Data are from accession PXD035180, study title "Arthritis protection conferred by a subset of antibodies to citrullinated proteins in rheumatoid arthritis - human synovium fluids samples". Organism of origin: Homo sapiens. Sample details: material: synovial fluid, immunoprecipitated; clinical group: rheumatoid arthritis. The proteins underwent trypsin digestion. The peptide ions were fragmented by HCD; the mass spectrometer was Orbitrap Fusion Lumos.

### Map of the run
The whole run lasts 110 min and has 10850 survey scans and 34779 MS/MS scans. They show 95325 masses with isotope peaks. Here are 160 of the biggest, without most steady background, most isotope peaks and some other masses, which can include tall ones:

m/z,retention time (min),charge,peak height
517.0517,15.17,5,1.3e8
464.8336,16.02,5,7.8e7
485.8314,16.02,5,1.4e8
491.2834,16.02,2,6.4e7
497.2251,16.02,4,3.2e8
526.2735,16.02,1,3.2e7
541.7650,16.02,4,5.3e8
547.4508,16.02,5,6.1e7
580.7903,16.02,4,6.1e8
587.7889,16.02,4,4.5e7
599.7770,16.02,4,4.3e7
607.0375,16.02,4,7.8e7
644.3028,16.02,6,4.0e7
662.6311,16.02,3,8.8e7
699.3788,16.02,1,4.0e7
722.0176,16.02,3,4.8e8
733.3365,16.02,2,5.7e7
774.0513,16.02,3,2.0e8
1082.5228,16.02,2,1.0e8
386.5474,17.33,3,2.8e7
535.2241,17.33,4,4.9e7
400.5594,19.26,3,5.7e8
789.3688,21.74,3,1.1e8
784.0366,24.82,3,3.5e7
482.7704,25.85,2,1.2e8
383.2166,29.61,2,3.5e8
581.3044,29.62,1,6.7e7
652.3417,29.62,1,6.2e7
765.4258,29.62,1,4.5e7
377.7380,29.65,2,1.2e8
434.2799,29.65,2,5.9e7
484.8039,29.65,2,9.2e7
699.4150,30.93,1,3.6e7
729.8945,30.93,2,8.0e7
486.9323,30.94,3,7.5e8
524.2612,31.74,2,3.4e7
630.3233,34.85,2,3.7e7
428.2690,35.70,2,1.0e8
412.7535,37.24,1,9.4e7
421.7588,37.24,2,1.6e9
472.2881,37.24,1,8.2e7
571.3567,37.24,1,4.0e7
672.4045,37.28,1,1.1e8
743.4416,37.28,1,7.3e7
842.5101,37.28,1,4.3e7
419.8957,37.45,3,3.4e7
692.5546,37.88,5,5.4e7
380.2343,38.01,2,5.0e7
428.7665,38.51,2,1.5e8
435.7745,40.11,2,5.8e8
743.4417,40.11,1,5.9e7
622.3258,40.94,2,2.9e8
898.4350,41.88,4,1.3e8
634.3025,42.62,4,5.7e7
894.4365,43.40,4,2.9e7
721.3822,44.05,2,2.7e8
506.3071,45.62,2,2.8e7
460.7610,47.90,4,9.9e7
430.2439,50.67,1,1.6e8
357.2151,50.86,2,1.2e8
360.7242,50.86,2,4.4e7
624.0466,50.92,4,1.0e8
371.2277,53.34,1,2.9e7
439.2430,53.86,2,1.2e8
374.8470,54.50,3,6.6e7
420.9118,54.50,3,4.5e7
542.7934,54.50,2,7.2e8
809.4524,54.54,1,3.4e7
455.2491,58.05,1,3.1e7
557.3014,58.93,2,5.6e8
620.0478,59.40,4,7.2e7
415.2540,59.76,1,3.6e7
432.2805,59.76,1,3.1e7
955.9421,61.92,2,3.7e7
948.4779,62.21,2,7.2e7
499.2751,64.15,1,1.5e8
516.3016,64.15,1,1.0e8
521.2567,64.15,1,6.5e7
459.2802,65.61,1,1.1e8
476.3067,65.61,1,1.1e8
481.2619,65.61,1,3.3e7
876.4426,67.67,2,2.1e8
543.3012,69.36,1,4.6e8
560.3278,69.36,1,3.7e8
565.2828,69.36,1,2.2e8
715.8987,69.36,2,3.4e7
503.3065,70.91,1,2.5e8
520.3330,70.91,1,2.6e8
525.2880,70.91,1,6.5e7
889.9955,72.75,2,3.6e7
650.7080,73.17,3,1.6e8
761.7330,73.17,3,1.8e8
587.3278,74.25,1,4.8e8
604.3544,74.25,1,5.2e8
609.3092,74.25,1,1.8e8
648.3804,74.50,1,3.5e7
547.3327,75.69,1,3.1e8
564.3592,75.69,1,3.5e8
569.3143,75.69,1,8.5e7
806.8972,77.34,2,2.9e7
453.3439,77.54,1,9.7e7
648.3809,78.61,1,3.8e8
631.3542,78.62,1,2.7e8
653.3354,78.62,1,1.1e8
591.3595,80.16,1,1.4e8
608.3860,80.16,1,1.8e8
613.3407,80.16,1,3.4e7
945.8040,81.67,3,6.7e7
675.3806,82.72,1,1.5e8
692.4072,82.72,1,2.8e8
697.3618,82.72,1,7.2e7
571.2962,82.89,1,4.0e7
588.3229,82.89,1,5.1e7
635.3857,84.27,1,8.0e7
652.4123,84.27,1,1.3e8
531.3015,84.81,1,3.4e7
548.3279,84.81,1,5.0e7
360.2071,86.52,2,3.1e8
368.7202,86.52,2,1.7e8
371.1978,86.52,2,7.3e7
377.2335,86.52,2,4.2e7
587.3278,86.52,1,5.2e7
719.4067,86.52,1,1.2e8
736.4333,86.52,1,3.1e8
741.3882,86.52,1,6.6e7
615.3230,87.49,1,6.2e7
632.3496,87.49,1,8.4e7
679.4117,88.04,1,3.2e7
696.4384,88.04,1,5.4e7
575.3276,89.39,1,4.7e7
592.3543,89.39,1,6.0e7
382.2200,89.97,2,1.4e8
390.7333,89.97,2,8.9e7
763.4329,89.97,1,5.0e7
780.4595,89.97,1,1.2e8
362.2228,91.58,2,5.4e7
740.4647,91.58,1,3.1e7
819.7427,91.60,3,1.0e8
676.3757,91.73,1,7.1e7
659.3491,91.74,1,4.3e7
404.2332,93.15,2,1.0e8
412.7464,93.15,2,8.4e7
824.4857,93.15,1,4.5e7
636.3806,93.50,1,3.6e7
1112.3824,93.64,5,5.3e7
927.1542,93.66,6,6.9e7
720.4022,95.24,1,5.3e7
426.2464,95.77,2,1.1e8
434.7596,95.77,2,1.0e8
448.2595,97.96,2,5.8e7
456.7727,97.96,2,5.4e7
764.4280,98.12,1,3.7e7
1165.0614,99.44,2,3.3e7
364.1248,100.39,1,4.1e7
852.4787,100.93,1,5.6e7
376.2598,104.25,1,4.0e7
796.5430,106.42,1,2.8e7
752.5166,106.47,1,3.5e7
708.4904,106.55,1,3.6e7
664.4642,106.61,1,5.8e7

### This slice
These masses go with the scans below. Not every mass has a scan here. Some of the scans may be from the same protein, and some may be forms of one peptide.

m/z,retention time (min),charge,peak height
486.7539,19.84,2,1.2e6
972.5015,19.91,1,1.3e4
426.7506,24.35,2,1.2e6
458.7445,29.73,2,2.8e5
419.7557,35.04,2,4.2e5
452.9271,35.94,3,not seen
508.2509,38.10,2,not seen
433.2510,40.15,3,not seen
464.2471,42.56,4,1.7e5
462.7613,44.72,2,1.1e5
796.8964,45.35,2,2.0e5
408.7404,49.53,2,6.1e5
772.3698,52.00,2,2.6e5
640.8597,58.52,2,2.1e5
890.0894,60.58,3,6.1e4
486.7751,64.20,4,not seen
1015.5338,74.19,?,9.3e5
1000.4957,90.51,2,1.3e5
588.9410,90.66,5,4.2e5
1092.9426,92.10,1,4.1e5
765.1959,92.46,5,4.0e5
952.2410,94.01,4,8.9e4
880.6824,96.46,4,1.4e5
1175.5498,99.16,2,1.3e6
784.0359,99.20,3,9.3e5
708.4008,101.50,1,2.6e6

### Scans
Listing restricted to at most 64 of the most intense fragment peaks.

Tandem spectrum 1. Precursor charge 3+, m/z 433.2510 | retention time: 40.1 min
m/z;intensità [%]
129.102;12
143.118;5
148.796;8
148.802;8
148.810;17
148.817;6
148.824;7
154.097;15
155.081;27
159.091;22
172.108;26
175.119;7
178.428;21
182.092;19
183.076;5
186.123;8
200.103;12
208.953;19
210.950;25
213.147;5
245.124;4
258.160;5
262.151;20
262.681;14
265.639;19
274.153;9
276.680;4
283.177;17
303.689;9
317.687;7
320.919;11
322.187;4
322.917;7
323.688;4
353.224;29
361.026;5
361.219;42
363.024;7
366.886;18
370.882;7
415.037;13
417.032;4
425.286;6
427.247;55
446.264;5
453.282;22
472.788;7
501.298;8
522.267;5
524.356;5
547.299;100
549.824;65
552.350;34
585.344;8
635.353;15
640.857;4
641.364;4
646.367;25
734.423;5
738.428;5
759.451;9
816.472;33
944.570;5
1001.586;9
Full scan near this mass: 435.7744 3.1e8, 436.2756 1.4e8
Candidates, best first: {"QAPGKGLVWVSR": 0.99}
Labelled peaks:
m/z 155.081: int PG
m/z 159.091: immonium W
m/z 172.108: a2
m/z 175.119: y1
m/z 182.092: b2-H2O
m/z 183.076: b2-NH3
m/z 186.123: int GK
m/z 200.103: b2
m/z 245.124: y2-NH3
m/z 262.151: y2
m/z 265.639: y4-NH3++
m/z 274.153: y4++
m/z 283.177: int PGK
m/z 317.687: b7-H2O++
m/z 323.688: y5++
m/z 361.219: y3
m/z 366.886: y10+++
m/z 427.247: prec-H2O+++
m/z 453.282: int PGKGL
m/z 472.788: y8++
m/z 501.298: y9++
m/z 522.267: b6-NH3
m/z 547.299: y4
m/z 549.824: y10++
m/z 552.350: int PGKGLV
m/z 585.344: y11++
m/z 635.353: b7-NH3
m/z 646.367: y5
m/z 734.423: b8-NH3
m/z 759.451: y6
m/z 816.472: y7
m/z 944.570: y8
m/z 1001.586: y9

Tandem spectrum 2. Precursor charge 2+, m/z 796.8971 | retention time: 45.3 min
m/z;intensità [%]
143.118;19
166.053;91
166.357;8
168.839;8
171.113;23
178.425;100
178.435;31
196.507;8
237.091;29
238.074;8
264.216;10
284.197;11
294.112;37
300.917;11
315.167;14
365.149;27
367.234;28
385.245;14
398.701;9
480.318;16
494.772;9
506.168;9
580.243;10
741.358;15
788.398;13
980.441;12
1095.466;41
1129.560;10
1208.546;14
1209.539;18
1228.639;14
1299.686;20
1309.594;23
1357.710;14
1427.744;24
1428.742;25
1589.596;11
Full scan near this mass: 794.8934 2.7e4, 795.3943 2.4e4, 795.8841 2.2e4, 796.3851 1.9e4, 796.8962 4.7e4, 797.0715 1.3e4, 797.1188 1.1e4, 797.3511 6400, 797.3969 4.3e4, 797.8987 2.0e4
Candidates, best first: {"AVLTIDEKGTEAAGAM[Oxidation]": 0.99}
Labelled peaks:
m/z 143.118: a2
m/z 166.053: y1
m/z 171.113: b2
m/z 237.091: y2
m/z 284.197: b3
m/z 294.112: y3
m/z 315.167: int EKG
m/z 365.149: y4
m/z 367.234: b4-H2O
m/z 385.245: b4
m/z 480.318: b5-H2O
m/z 980.441: y10
m/z 1095.466: y11
m/z 1208.546: y12
m/z 1228.639: b12
m/z 1299.686: b13
m/z 1309.594: y13
m/z 1427.744: b15
m/z 1428.742: b15 13C

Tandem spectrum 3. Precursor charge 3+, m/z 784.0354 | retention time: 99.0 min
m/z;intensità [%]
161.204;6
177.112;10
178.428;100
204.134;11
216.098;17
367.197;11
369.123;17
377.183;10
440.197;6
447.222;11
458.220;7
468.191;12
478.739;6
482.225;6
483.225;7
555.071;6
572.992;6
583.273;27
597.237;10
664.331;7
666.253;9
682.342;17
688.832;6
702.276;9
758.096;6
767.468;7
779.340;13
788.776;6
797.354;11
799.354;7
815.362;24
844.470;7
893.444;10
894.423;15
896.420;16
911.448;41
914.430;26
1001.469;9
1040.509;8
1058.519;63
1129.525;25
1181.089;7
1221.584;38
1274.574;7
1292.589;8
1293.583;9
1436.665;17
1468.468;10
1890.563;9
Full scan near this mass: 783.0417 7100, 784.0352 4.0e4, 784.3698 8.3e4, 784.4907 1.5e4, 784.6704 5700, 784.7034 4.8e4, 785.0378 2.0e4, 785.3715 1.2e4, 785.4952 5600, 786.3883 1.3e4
Candidates, best first: {"EPC[Carbamidomethyl]VESLVSQYFQTVTDYGK": 0.99}
Labelled peaks:
m/z 204.134: y2
m/z 216.098: int SQ
m/z 367.197: y3
m/z 369.123: b3-H2O
m/z 377.183: int FQT
m/z 447.222: y8-H2O++
m/z 468.191: b4-H2O
m/z 482.225: y4
m/z 583.273: y5
m/z 597.237: b5-H2O
m/z 664.331: y6-H2O
m/z 682.342: y6
m/z 702.276: b6
m/z 797.354: b7-H2O
m/z 815.362: b7
m/z 893.444: y8-H2O
m/z 894.423: y8-NH3
m/z 896.420: b8-H2O
m/z 911.448: y8
m/z 914.430: b8
m/z 1001.469: b9
m/z 1040.509: y9-H2O
m/z 1058.519: y9
m/z 1129.525: b10
m/z 1221.584: y10
m/z 1274.574: b11-H2O
m/z 1292.589: b11
m/z 1293.583: b11 13C
m/z 1436.665: y12

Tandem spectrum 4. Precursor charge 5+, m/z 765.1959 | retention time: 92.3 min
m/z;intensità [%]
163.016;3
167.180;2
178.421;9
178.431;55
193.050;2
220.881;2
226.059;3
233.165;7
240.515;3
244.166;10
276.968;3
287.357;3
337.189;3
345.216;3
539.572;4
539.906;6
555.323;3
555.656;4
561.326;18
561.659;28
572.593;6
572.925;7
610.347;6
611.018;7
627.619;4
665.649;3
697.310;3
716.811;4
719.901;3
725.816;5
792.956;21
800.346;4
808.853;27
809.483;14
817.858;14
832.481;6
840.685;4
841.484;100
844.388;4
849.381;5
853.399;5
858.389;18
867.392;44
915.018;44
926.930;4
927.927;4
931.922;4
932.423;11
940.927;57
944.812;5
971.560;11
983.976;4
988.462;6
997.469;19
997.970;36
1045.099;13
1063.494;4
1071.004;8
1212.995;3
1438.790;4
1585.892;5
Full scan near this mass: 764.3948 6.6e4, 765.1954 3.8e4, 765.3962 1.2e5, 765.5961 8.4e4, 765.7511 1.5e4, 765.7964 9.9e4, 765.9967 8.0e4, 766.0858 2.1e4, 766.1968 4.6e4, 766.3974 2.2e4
Candidates, best first: {"EC[Carbamidomethyl]HKC[Carbamidomethyl]PAPNLEGGPSVFIFPPNIKDVLM[Oxidation]ISLTPK": 0.90}
Labelled peaks:
m/z 244.166: y2
m/z 345.216: y3
m/z 561.326: y15+++
m/z 561.659: y15+++ 13C
m/z 610.347: y16+++
m/z 627.619: b17+++
m/z 697.310: b12++
m/z 716.811: b13-H2O++
m/z 725.816: b13++
m/z 792.956: y14++
m/z 808.853: b15-H2O++
m/z 809.483: y15-CH4SO++
m/z 817.858: b15++
m/z 832.481: y15-H2O++
m/z 841.484: y15++
m/z 858.389: b16-H2O++
m/z 867.392: b16++
m/z 915.018: y16++
m/z 931.922: b17-H2O++
m/z 940.927: b17++
m/z 971.560: y17++
m/z 988.462: b18-H2O++
m/z 997.469: b18++
m/z 997.970: b18++ 13C
m/z 1045.099: y18++
m/z 1071.004: b19++

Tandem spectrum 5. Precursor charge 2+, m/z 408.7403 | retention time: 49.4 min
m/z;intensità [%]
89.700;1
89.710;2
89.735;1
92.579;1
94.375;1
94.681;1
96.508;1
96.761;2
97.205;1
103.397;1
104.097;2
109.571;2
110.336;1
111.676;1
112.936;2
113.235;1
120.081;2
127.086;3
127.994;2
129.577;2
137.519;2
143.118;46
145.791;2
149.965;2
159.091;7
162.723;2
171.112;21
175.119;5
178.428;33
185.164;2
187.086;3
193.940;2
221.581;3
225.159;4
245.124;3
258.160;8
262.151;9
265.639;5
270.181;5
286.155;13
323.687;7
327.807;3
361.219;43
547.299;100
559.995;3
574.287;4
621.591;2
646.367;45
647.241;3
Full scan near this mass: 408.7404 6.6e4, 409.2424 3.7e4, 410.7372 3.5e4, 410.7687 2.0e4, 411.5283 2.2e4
Against scan 1, this peptide measures about 481.27 Da lighter. Shared peaks include that scan's y1, y2, y3, y4, y5 and y5++.
Candidates, best first: {"GLVWVSR": 0.95}
Labelled peaks:
m/z 143.118: a2
m/z 159.091: immonium W
m/z 171.112: b2
m/z 175.119: y1
m/z 245.124: y2-NH3
m/z 258.160: int VW-CO
m/z 262.151: y2
m/z 265.639: y4-NH3++
m/z 270.181: b3
m/z 286.155: int VW
m/z 323.687: y5++
m/z 361.219: y3
m/z 547.299: y4
m/z 646.367: y5

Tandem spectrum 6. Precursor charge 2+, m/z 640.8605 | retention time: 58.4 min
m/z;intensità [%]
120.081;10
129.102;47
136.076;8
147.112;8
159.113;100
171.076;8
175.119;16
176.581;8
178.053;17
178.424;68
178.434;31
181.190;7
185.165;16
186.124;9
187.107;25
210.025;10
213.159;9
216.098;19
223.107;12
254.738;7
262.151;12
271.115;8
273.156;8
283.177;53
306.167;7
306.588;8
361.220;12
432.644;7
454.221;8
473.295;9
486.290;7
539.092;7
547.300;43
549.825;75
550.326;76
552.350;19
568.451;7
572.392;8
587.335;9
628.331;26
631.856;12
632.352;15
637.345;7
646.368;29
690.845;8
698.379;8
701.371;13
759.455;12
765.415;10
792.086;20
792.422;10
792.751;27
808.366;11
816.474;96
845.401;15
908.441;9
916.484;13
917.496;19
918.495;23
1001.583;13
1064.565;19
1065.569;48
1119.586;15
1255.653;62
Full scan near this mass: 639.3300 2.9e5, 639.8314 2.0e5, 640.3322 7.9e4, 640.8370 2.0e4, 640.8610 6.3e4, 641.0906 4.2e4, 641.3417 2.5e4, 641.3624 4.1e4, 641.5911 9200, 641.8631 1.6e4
Relative to scan 1, this peptide measures about 17.02 Da lighter. The peaks in common include scan 1's y2, y3, y4, y5, y6, y7, y9 and y10++.
Candidates, best first: {"[Gln->pyro-Glu]-QAPGKGLVWVSR": 0.99}
Labelled peaks:
m/z 175.119: y1
m/z 262.151: y2
m/z 283.177: int PGK
m/z 361.220: y3
m/z 547.300: y4
m/z 549.825: y10++
m/z 550.326: y10++ 13C
m/z 552.350: int PGKGLV
m/z 631.856: prec-H2O++
m/z 632.352: prec-NH3++
m/z 646.368: y5
m/z 759.455: y6
m/z 816.474: y7
m/z 1001.583: y9

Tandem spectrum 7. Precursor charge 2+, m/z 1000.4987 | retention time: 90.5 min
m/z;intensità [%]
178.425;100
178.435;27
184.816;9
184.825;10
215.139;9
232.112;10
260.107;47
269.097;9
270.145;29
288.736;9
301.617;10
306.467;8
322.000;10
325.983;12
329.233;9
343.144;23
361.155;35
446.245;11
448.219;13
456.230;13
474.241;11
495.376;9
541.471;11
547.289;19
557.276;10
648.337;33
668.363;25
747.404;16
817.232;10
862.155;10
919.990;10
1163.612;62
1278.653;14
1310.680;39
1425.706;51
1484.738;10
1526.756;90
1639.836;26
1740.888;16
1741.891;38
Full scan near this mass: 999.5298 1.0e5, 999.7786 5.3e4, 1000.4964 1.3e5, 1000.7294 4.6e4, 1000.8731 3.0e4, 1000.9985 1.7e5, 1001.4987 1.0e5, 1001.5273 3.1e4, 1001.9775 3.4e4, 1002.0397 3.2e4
Candidates, best first: {"VC[Carbamidomethyl]TITDFYPGVVTVDWK": 0.99}
Labelled peaks:
m/z 215.139: int TI
m/z 232.112: a2
m/z 260.107: b2
m/z 343.144: b3-H2O
m/z 361.155: b3
m/z 446.245: a4
m/z 448.219: y3
m/z 456.230: b4-H2O
m/z 474.241: b4
m/z 547.289: y4
m/z 557.276: b5-H2O
m/z 648.337: y5
m/z 747.404: y6
m/z 1163.612: y10
m/z 1310.680: y11
m/z 1425.706: y12
m/z 1526.756: y13
m/z 1639.836: y14
m/z 1740.888: y15

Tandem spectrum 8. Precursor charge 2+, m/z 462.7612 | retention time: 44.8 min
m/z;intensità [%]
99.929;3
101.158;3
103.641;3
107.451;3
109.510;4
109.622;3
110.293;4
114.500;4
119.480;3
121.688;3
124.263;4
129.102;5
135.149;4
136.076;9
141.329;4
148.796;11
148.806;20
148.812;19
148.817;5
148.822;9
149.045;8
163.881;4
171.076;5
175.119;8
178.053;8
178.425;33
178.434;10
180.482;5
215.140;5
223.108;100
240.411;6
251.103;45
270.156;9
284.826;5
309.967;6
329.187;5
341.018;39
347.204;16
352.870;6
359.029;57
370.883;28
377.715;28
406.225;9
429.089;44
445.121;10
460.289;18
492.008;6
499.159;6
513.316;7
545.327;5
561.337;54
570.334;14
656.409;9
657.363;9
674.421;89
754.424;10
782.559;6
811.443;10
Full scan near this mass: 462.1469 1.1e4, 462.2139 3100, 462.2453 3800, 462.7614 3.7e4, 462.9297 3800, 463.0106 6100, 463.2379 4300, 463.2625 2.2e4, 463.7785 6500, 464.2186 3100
Candidates, best first: {"SYLTLTAR": 0.99}
Labelled peaks:
m/z 136.076: immonium Y
m/z 175.119: y1
m/z 215.140: int LT
m/z 223.108: a2
m/z 251.103: b2
m/z 347.204: y3
m/z 460.289: y4
m/z 561.337: y5
m/z 656.409: y6-H2O
m/z 674.421: y6

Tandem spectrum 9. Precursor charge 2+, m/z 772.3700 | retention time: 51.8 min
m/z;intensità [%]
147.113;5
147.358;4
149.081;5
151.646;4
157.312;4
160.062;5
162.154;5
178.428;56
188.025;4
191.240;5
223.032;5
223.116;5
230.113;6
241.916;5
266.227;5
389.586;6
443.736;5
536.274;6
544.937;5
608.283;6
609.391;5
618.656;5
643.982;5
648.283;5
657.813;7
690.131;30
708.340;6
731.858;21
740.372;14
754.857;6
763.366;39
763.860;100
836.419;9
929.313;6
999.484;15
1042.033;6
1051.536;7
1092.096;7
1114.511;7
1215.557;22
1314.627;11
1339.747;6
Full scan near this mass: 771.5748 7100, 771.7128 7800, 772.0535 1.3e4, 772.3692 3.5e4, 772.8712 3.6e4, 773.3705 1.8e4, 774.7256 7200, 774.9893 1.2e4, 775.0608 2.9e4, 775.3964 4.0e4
Candidates, best first: {"QTVTDYGKDLM[Oxidation]EK": 0.99}
Labelled peaks:
m/z 147.113: y1
m/z 230.113: b2
m/z 536.274: y4
m/z 608.283: y10++
m/z 657.813: y11++
m/z 708.340: y12++
m/z 740.372: prec-CH4SO++
m/z 763.366: prec-H2O++
m/z 763.860: prec-NH3++
m/z 836.419: y7
m/z 999.484: y8
m/z 1114.511: y9
m/z 1215.557: y10
m/z 1314.627: y11

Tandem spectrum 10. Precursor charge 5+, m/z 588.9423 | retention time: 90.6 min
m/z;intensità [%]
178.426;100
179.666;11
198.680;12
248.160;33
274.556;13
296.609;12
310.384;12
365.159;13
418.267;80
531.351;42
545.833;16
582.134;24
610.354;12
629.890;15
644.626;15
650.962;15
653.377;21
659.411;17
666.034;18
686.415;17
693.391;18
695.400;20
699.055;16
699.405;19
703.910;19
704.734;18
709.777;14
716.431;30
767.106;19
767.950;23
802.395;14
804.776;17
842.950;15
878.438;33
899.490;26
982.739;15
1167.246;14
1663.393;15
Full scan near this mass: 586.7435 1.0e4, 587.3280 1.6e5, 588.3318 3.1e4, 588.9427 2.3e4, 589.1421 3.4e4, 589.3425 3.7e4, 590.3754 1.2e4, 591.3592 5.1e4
Candidates, best first: {"SASLHLPKLSITGTYDLKSVLGQLGITK": 0.90}
Labelled peaks:
m/z 248.160: y2
m/z 418.267: y4
m/z 531.351: y5
m/z 653.377: b13++
m/z 659.411: y6
m/z 686.415: y13++
m/z 699.405: y7-NH3
m/z 703.910: b14++
m/z 704.734: b20+++
m/z 716.431: y7
m/z 767.950: y14++
m/z 842.950: b16++
m/z 899.490: b17++

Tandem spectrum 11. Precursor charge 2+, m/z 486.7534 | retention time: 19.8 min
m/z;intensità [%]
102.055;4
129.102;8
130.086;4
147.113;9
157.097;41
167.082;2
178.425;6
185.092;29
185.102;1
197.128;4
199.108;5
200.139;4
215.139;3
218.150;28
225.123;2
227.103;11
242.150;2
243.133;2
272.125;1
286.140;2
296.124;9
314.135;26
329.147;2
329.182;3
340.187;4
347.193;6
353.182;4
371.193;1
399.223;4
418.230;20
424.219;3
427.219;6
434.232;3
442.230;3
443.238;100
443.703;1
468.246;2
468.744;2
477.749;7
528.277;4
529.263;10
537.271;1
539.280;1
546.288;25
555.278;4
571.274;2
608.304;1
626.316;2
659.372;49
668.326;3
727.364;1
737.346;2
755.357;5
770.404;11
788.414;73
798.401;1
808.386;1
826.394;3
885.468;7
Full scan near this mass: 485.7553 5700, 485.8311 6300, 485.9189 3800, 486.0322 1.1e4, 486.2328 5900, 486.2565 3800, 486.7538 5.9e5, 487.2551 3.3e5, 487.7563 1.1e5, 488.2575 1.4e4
Candidates, best first: {"SPELQAEAK": 0.99}
Labelled peaks:
m/z 102.055: immonium E
m/z 129.102: y1-H2O
m/z 130.086: y1-NH3
m/z 147.113: y1
m/z 157.097: a2
m/z 167.082: b2-H2O
m/z 185.092: b2
m/z 199.108: int PE-CO
m/z 200.139: y2-H2O
m/z 215.139: int EL-CO
m/z 218.150: y2
m/z 225.123: int EL-H2O
m/z 227.103: int PE
m/z 242.150: int LQ
m/z 243.133: int EL
m/z 272.125: int AEA
m/z 286.140: a3
m/z 296.124: b3-H2O
m/z 314.135: b3
m/z 329.147: int QAE
m/z 329.182: y3-H2O
m/z 340.187: int PEL
m/z 347.193: y3
m/z 353.182: int ELQ-H2O
m/z 371.193: int ELQ
m/z 399.223: a4
m/z 418.230: y4
m/z 427.219: b4
m/z 434.232: y8-H2O++
m/z 442.230: int ELQA
m/z 443.238: y8++
m/z 468.246: int PELQ
m/z 477.749: prec-H2O++
m/z 528.277: y5-H2O
m/z 529.263: y5-NH3
m/z 537.271: b5-H2O
m/z 539.280: int PELQA
m/z 546.288: y5
m/z 555.278: b5
m/z 608.304: b6-H2O
m/z 626.316: b6
m/z 659.372: y6
m/z 668.326: int PELQAE
m/z 727.364: a7
m/z 737.346: b7-H2O
m/z 755.357: b7
m/z 770.404: y7-H2O
m/z 788.414: y7
m/z 798.401: a8
m/z 808.386: b8-H2O
m/z 826.394: b8
m/z 885.468: y8

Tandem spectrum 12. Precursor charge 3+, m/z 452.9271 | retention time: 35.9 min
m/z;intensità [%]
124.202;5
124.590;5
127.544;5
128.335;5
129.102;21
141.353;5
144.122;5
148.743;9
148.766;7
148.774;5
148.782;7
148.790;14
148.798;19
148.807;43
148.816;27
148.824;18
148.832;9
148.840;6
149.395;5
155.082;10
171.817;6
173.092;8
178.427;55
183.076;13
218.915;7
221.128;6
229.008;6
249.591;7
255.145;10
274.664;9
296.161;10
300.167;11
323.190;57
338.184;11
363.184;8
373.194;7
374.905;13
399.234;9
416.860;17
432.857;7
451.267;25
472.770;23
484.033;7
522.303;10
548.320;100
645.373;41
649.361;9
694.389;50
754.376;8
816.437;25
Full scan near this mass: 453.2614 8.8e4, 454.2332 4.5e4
Candidates, best first: {"EALVKGNPPIYR": 0.99}
Labelled peaks:
m/z 173.092: a2
m/z 183.076: b2-H2O
m/z 274.664: y4++
m/z 296.161: b3-H2O
m/z 300.167: int KGN
m/z 323.190: y5++
m/z 338.184: y2
m/z 399.234: int VKGN
m/z 451.267: y3
m/z 472.770: y8++
m/z 522.303: y9++
m/z 548.320: y4
m/z 645.373: y5
m/z 694.389: b7-H2O
m/z 816.437: y7

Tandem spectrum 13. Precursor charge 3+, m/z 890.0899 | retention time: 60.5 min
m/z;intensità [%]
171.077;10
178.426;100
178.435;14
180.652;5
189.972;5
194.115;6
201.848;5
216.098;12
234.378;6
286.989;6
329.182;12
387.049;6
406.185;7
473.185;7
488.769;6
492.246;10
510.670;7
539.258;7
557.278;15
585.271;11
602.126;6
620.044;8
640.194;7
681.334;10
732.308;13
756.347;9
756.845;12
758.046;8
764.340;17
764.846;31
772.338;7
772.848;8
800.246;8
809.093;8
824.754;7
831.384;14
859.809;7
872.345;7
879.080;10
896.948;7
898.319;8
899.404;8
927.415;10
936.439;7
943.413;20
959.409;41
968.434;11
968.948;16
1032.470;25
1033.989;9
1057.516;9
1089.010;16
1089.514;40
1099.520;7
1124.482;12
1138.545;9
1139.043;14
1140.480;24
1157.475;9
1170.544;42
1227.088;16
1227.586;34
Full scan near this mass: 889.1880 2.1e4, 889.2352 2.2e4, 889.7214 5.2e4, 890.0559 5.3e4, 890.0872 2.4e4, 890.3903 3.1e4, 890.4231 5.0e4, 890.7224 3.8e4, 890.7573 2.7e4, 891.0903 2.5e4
Candidates, best first: {"NTLYLQM[Oxidation]NSLRAEDTAVYYC[Carbamidomethyl]AR": 0.90}
Labelled peaks:
m/z 216.098: b2
m/z 329.182: b3
m/z 406.185: y3
m/z 492.246: b4
m/z 732.308: y5
m/z 831.384: y6
m/z 936.439: y16-CH4SO++
m/z 968.434: y16++
m/z 1032.470: y17++
m/z 1089.010: y18++
m/z 1089.514: y18++ 13C
m/z 1138.545: y19-CH4SO++
m/z 1139.043: y19-CH4SO++ 13C
m/z 1170.544: y19++
m/z 1227.088: y20++
m/z 1227.586: y20++ 13C

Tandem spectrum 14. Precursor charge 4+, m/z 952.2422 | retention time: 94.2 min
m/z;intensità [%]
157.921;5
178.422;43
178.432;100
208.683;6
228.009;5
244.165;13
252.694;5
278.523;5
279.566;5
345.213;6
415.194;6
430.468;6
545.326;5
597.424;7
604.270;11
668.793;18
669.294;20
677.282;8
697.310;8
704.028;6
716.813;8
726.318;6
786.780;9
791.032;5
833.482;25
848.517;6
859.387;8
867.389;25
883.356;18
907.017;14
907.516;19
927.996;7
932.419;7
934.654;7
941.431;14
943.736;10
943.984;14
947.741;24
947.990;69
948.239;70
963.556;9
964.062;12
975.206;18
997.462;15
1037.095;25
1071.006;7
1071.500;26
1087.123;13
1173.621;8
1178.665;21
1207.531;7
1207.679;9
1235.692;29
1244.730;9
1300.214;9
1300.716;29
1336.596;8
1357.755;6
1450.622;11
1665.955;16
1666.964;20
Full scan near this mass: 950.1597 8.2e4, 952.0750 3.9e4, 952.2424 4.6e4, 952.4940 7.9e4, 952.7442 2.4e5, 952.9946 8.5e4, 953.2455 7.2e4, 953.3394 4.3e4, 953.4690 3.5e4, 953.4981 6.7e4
Against scan 4, the neutral mass is about 16.00 Da lighter. Recurring here: that scan's b12++, b16++, b18++, b19++, y2 and y3. Shifted by that mass, divided by the ion's charge: that scan's y15++ to 833.482, y16++ to 907.017, y17++ to 963.556, y18++ to 1037.095.
Candidates, best first: {"EC[Carbamidomethyl]HKC[Carbamidomethyl]PAPNLEGGPSVFIFPPNIKDVLMISLTPK": 0.90}
Labelled peaks:
m/z 244.165: y2
m/z 345.213: y3
m/z 545.326: y5
m/z 604.270: b10++
m/z 668.793: b11++
m/z 669.294: b11++ 13C
m/z 697.310: b12++
m/z 716.813: b13-H2O++
m/z 833.482: y15++
m/z 867.389: b16++
m/z 883.356: b7
m/z 907.017: y16++
m/z 907.516: y16++ 13C
m/z 932.419: b17-NH3++
m/z 947.741: prec-H2O++++
m/z 947.990: prec-NH3++++
m/z 948.239: prec-NH3++++ 13C
m/z 963.556: y17++
m/z 964.062: y17++ 13C
m/z 975.206: y27+++
m/z 997.462: b18++
m/z 1037.095: y18++
m/z 1071.006: b19++
m/z 1178.665: y21++
m/z 1207.531: b10
m/z 1235.692: y23++
m/z 1244.730: y11
m/z 1300.214: y24++
m/z 1450.622: b13
m/z 1665.955: y15
m/z 1666.964: y15 13C

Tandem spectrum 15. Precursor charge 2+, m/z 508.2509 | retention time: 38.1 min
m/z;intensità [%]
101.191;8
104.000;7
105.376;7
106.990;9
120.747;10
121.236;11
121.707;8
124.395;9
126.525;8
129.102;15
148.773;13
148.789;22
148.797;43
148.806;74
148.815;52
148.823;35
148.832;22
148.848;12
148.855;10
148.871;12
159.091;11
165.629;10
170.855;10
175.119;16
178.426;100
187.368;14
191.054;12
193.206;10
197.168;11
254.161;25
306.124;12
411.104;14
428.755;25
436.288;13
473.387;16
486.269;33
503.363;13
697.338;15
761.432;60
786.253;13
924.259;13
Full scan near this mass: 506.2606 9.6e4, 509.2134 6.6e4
Candidates, best first: no peptide assigned

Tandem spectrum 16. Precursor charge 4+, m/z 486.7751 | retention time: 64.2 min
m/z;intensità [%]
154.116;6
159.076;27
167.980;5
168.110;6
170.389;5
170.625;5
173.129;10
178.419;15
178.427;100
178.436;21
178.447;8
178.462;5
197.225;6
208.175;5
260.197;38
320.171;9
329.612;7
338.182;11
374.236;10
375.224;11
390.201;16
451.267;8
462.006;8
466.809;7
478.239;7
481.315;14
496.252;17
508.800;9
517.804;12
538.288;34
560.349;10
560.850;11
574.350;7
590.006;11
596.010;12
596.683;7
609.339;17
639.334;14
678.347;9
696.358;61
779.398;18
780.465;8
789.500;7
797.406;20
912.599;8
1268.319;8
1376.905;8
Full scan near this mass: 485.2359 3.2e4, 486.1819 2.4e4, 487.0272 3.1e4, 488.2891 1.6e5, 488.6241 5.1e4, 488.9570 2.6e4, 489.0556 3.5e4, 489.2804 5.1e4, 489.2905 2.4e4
Candidates, best first: {"SASLHLPKLSITGTYDLK": 0.99}
Labelled peaks:
m/z 159.076: b2
m/z 260.197: y2
m/z 320.171: y5++
m/z 338.182: int SLH
m/z 375.224: y3
m/z 390.201: y7-H2O++
m/z 451.267: int SLHL
m/z 478.239: b5-H2O
m/z 496.252: b5
m/z 508.800: b10-H2O++
m/z 517.804: b10++
m/z 538.288: y4
m/z 574.350: b11++
m/z 596.010: y16+++
m/z 609.339: b6
m/z 639.334: y5
m/z 678.347: y6-H2O
m/z 696.358: y6
m/z 779.398: y7-H2O
m/z 797.406: y7

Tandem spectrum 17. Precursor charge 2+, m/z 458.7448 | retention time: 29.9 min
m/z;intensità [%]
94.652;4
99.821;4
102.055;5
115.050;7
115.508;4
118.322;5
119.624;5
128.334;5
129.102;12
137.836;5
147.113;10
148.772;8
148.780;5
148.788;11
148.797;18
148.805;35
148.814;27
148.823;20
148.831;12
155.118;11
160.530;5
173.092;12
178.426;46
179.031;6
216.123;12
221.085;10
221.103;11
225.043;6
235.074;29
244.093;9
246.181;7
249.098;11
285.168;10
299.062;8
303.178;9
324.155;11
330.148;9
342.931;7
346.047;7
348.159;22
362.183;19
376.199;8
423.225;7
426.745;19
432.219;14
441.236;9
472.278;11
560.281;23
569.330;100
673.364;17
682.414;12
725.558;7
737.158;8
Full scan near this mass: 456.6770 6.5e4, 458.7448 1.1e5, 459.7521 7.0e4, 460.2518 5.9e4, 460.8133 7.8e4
Candidates, best first: {"M[Oxidation]SIPPEVK": 0.99}
Labelled peaks:
m/z 102.055: immonium E
m/z 129.102: y1-H2O
m/z 147.113: y1
m/z 235.074: b2
m/z 246.181: y2
m/z 285.168: y5++
m/z 324.155: int PPE
m/z 330.148: b3-H2O
m/z 348.159: b3
m/z 423.225: int PPEV
m/z 426.745: prec-CH4SO++
m/z 472.278: y4
m/z 569.330: y5
m/z 682.414: y6

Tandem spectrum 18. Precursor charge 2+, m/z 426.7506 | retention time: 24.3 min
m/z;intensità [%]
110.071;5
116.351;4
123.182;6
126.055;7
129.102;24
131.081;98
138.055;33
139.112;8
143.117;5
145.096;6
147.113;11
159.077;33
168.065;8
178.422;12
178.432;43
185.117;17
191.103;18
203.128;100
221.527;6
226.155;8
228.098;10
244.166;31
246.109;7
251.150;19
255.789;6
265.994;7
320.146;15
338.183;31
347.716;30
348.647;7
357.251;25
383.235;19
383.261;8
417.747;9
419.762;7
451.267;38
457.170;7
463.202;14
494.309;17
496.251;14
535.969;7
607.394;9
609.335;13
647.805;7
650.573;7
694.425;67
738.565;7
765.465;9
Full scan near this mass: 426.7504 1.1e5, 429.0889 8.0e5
Relative to scan 16, this peptide measures about 1091.58 Da lighter. Shared peaks include scan 16's b2, b5 and b6.
Candidates, best first: {"SASLHLPK": 0.99}
Labelled peaks:
m/z 110.071: immonium H
m/z 129.102: y1-H2O
m/z 131.081: a2
m/z 147.113: y1
m/z 159.077: b2
m/z 226.155: y2-H2O
m/z 228.098: b3-H2O
m/z 244.166: y2
m/z 246.109: b3
m/z 251.150: int LH
m/z 338.183: int SLH
m/z 347.716: y6++
m/z 357.251: y3
m/z 383.235: y7++
m/z 417.747: prec-H2O++
m/z 451.267: int SLHL
m/z 494.309: y4
m/z 496.251: b5
m/z 607.394: y5
m/z 609.335: b6
m/z 694.425: y6
m/z 765.465: y7

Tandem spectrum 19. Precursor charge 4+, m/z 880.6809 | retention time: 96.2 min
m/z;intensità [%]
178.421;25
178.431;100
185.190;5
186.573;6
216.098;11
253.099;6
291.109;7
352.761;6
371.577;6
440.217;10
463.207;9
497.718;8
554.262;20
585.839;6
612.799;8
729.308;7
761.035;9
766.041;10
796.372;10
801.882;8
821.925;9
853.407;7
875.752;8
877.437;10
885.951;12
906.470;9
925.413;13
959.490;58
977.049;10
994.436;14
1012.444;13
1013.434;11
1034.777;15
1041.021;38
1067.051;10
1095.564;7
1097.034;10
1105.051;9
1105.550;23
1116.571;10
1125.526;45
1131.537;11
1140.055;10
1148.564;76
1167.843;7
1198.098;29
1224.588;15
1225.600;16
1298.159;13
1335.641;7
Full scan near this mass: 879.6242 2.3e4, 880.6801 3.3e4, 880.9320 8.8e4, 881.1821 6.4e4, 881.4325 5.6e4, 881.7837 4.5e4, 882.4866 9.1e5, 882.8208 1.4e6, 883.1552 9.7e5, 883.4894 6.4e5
Candidates, best first: {"[Gln->pyro-Glu]-QAKEPC[Carbamidomethyl]VESLVSQYFQTVTDYGKDLM[Oxidation]EKVK": 0.90}
Labelled peaks:
m/z 216.098: int SQ
m/z 440.217: b4
m/z 463.207: b8++
m/z 497.718: b9-H2O++
m/z 554.262: b10-H2O++
m/z 612.799: b11++
m/z 766.041: y19+++
m/z 796.372: b7
m/z 801.882: b14++
m/z 821.925: y14++
m/z 877.437: y15-NH3++
m/z 885.951: y15++
m/z 925.413: b8
m/z 959.490: y16++
m/z 994.436: b9-H2O
m/z 1012.444: b9
m/z 1041.021: y17++
m/z 1105.051: y18++
m/z 1105.550: y18++ 13C
m/z 1116.571: y19-CH4SO++
m/z 1125.526: b10
m/z 1140.055: y19-NH3++
m/z 1148.564: y19++
m/z 1198.098: y20++
m/z 1224.588: b11
m/z 1225.600: b11 13C
m/z 1298.159: y22++

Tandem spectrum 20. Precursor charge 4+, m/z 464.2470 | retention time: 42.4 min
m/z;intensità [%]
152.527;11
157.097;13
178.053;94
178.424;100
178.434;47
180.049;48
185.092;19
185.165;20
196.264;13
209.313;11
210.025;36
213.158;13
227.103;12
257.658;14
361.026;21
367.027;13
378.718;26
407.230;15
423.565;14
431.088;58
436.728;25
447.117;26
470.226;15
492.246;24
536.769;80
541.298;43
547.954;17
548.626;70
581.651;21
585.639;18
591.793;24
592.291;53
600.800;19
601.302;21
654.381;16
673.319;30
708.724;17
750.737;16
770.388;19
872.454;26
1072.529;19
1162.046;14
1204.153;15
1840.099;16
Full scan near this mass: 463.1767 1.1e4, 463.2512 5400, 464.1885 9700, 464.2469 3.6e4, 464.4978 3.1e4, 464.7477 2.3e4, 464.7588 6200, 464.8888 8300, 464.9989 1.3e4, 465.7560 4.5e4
Candidates, best first: {"VKSPELQAEAKSYFEK": 0.99}
Labelled peaks:
m/z 423.565: b12+++
m/z 436.728: y7++
m/z 492.246: y8-H2O++
m/z 536.769: y9++
m/z 541.298: b5
m/z 585.639: y15+++
m/z 591.793: y10-H2O++
m/z 592.291: y10-NH3++
m/z 600.800: y10++
m/z 601.302: y10++ 13C
m/z 654.381: b6
m/z 673.319: y5
m/z 770.388: y13++
m/z 872.454: y7
m/z 1072.529: y9

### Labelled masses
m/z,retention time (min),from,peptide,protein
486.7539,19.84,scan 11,SPELQAEAK,APOA2
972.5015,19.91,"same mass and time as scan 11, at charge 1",SPELQAEAK,APOA2
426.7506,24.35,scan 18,SASLHLPK,SERPINA1
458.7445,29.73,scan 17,M[Oxidation]SIPPEVK,SERPINA1
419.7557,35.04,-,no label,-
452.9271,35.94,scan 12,EALVKGNPPIYR,C5
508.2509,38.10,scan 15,no label,-
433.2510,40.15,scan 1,QAPGKGLVWVSR,IGHV3-74
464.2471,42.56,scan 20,VKSPELQAEAKSYFEK,APOA2
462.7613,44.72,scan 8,SYLTLTAR,-
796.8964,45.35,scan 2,AVLTIDEKGTEAAGAM[Oxidation],SERPINA1
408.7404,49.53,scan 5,GLVWVSR,IGHV3-74
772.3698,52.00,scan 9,QTVTDYGKDLM[Oxidation]EK,APOA2
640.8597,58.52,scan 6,[Gln->pyro-Glu]-QAPGKGLVWVSR,IGHV3-74
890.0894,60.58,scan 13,NTLYLQM[Oxidation]NSLRAEDTAVYYC[Carbamidomethyl]AR,IGHV3-74 (or a close relative)
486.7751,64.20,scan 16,SASLHLPKLSITGTYDLK,SERPINA1
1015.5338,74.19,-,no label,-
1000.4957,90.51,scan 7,VC[Carbamidomethyl]TITDFYPGVVTVDWK,-
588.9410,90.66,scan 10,SASLHLPKLSITGTYDLKSVLGQLGITK,SERPINA1
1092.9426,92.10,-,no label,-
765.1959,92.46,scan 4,EC[Carbamidomethyl]HKC[Carbamidomethyl]PAPNLEGGPSVFIFPPNIKDVLM[Oxidation]ISLTPK,-
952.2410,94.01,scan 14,EC[Carbamidomethyl]HKC[Carbamidomethyl]PAPNLEGGPSVFIFPPNIKDVLMISLTPK,-
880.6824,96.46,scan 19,[Gln->pyro-Glu]-QAKEPC[Carbamidomethyl]VESLVSQYFQTVTDYGKDLM[Oxidation]EKVK,APOA2
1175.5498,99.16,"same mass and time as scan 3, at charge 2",EPC[Carbamidomethyl]VESLVSQYFQTVTDYGK,APOA2
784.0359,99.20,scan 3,EPC[Carbamidomethyl]VESLVSQYFQTVTDYGK,APOA2
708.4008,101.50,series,"probably a PEG-type polymer or detergent, in a series 44.026 Da apart in neutral mass",-

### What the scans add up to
- Scans 1, 5, 6 and 13: 3 peptides of Immunoglobulin heavy variable 3-74 (IGHV3-74, A0A0B4J1X5). These scans cover residues 58-69 and 96-117 of its 117 residues. 1 of the peptides could also come from a close relative.
- Scans 2, 10, 16, 17 and 18: 5 peptides of Alpha-1-antitrypsin (SERPINA1, P01009). These scans cover residues 307-334, 360-375 and 382-389 of its 418 residues.
- Scans 3, 9, 11, 19 and 20: 5 peptides of Apolipoprotein A-II (APOA2, P02652). These scans cover residues 24-67 of its 100 residues.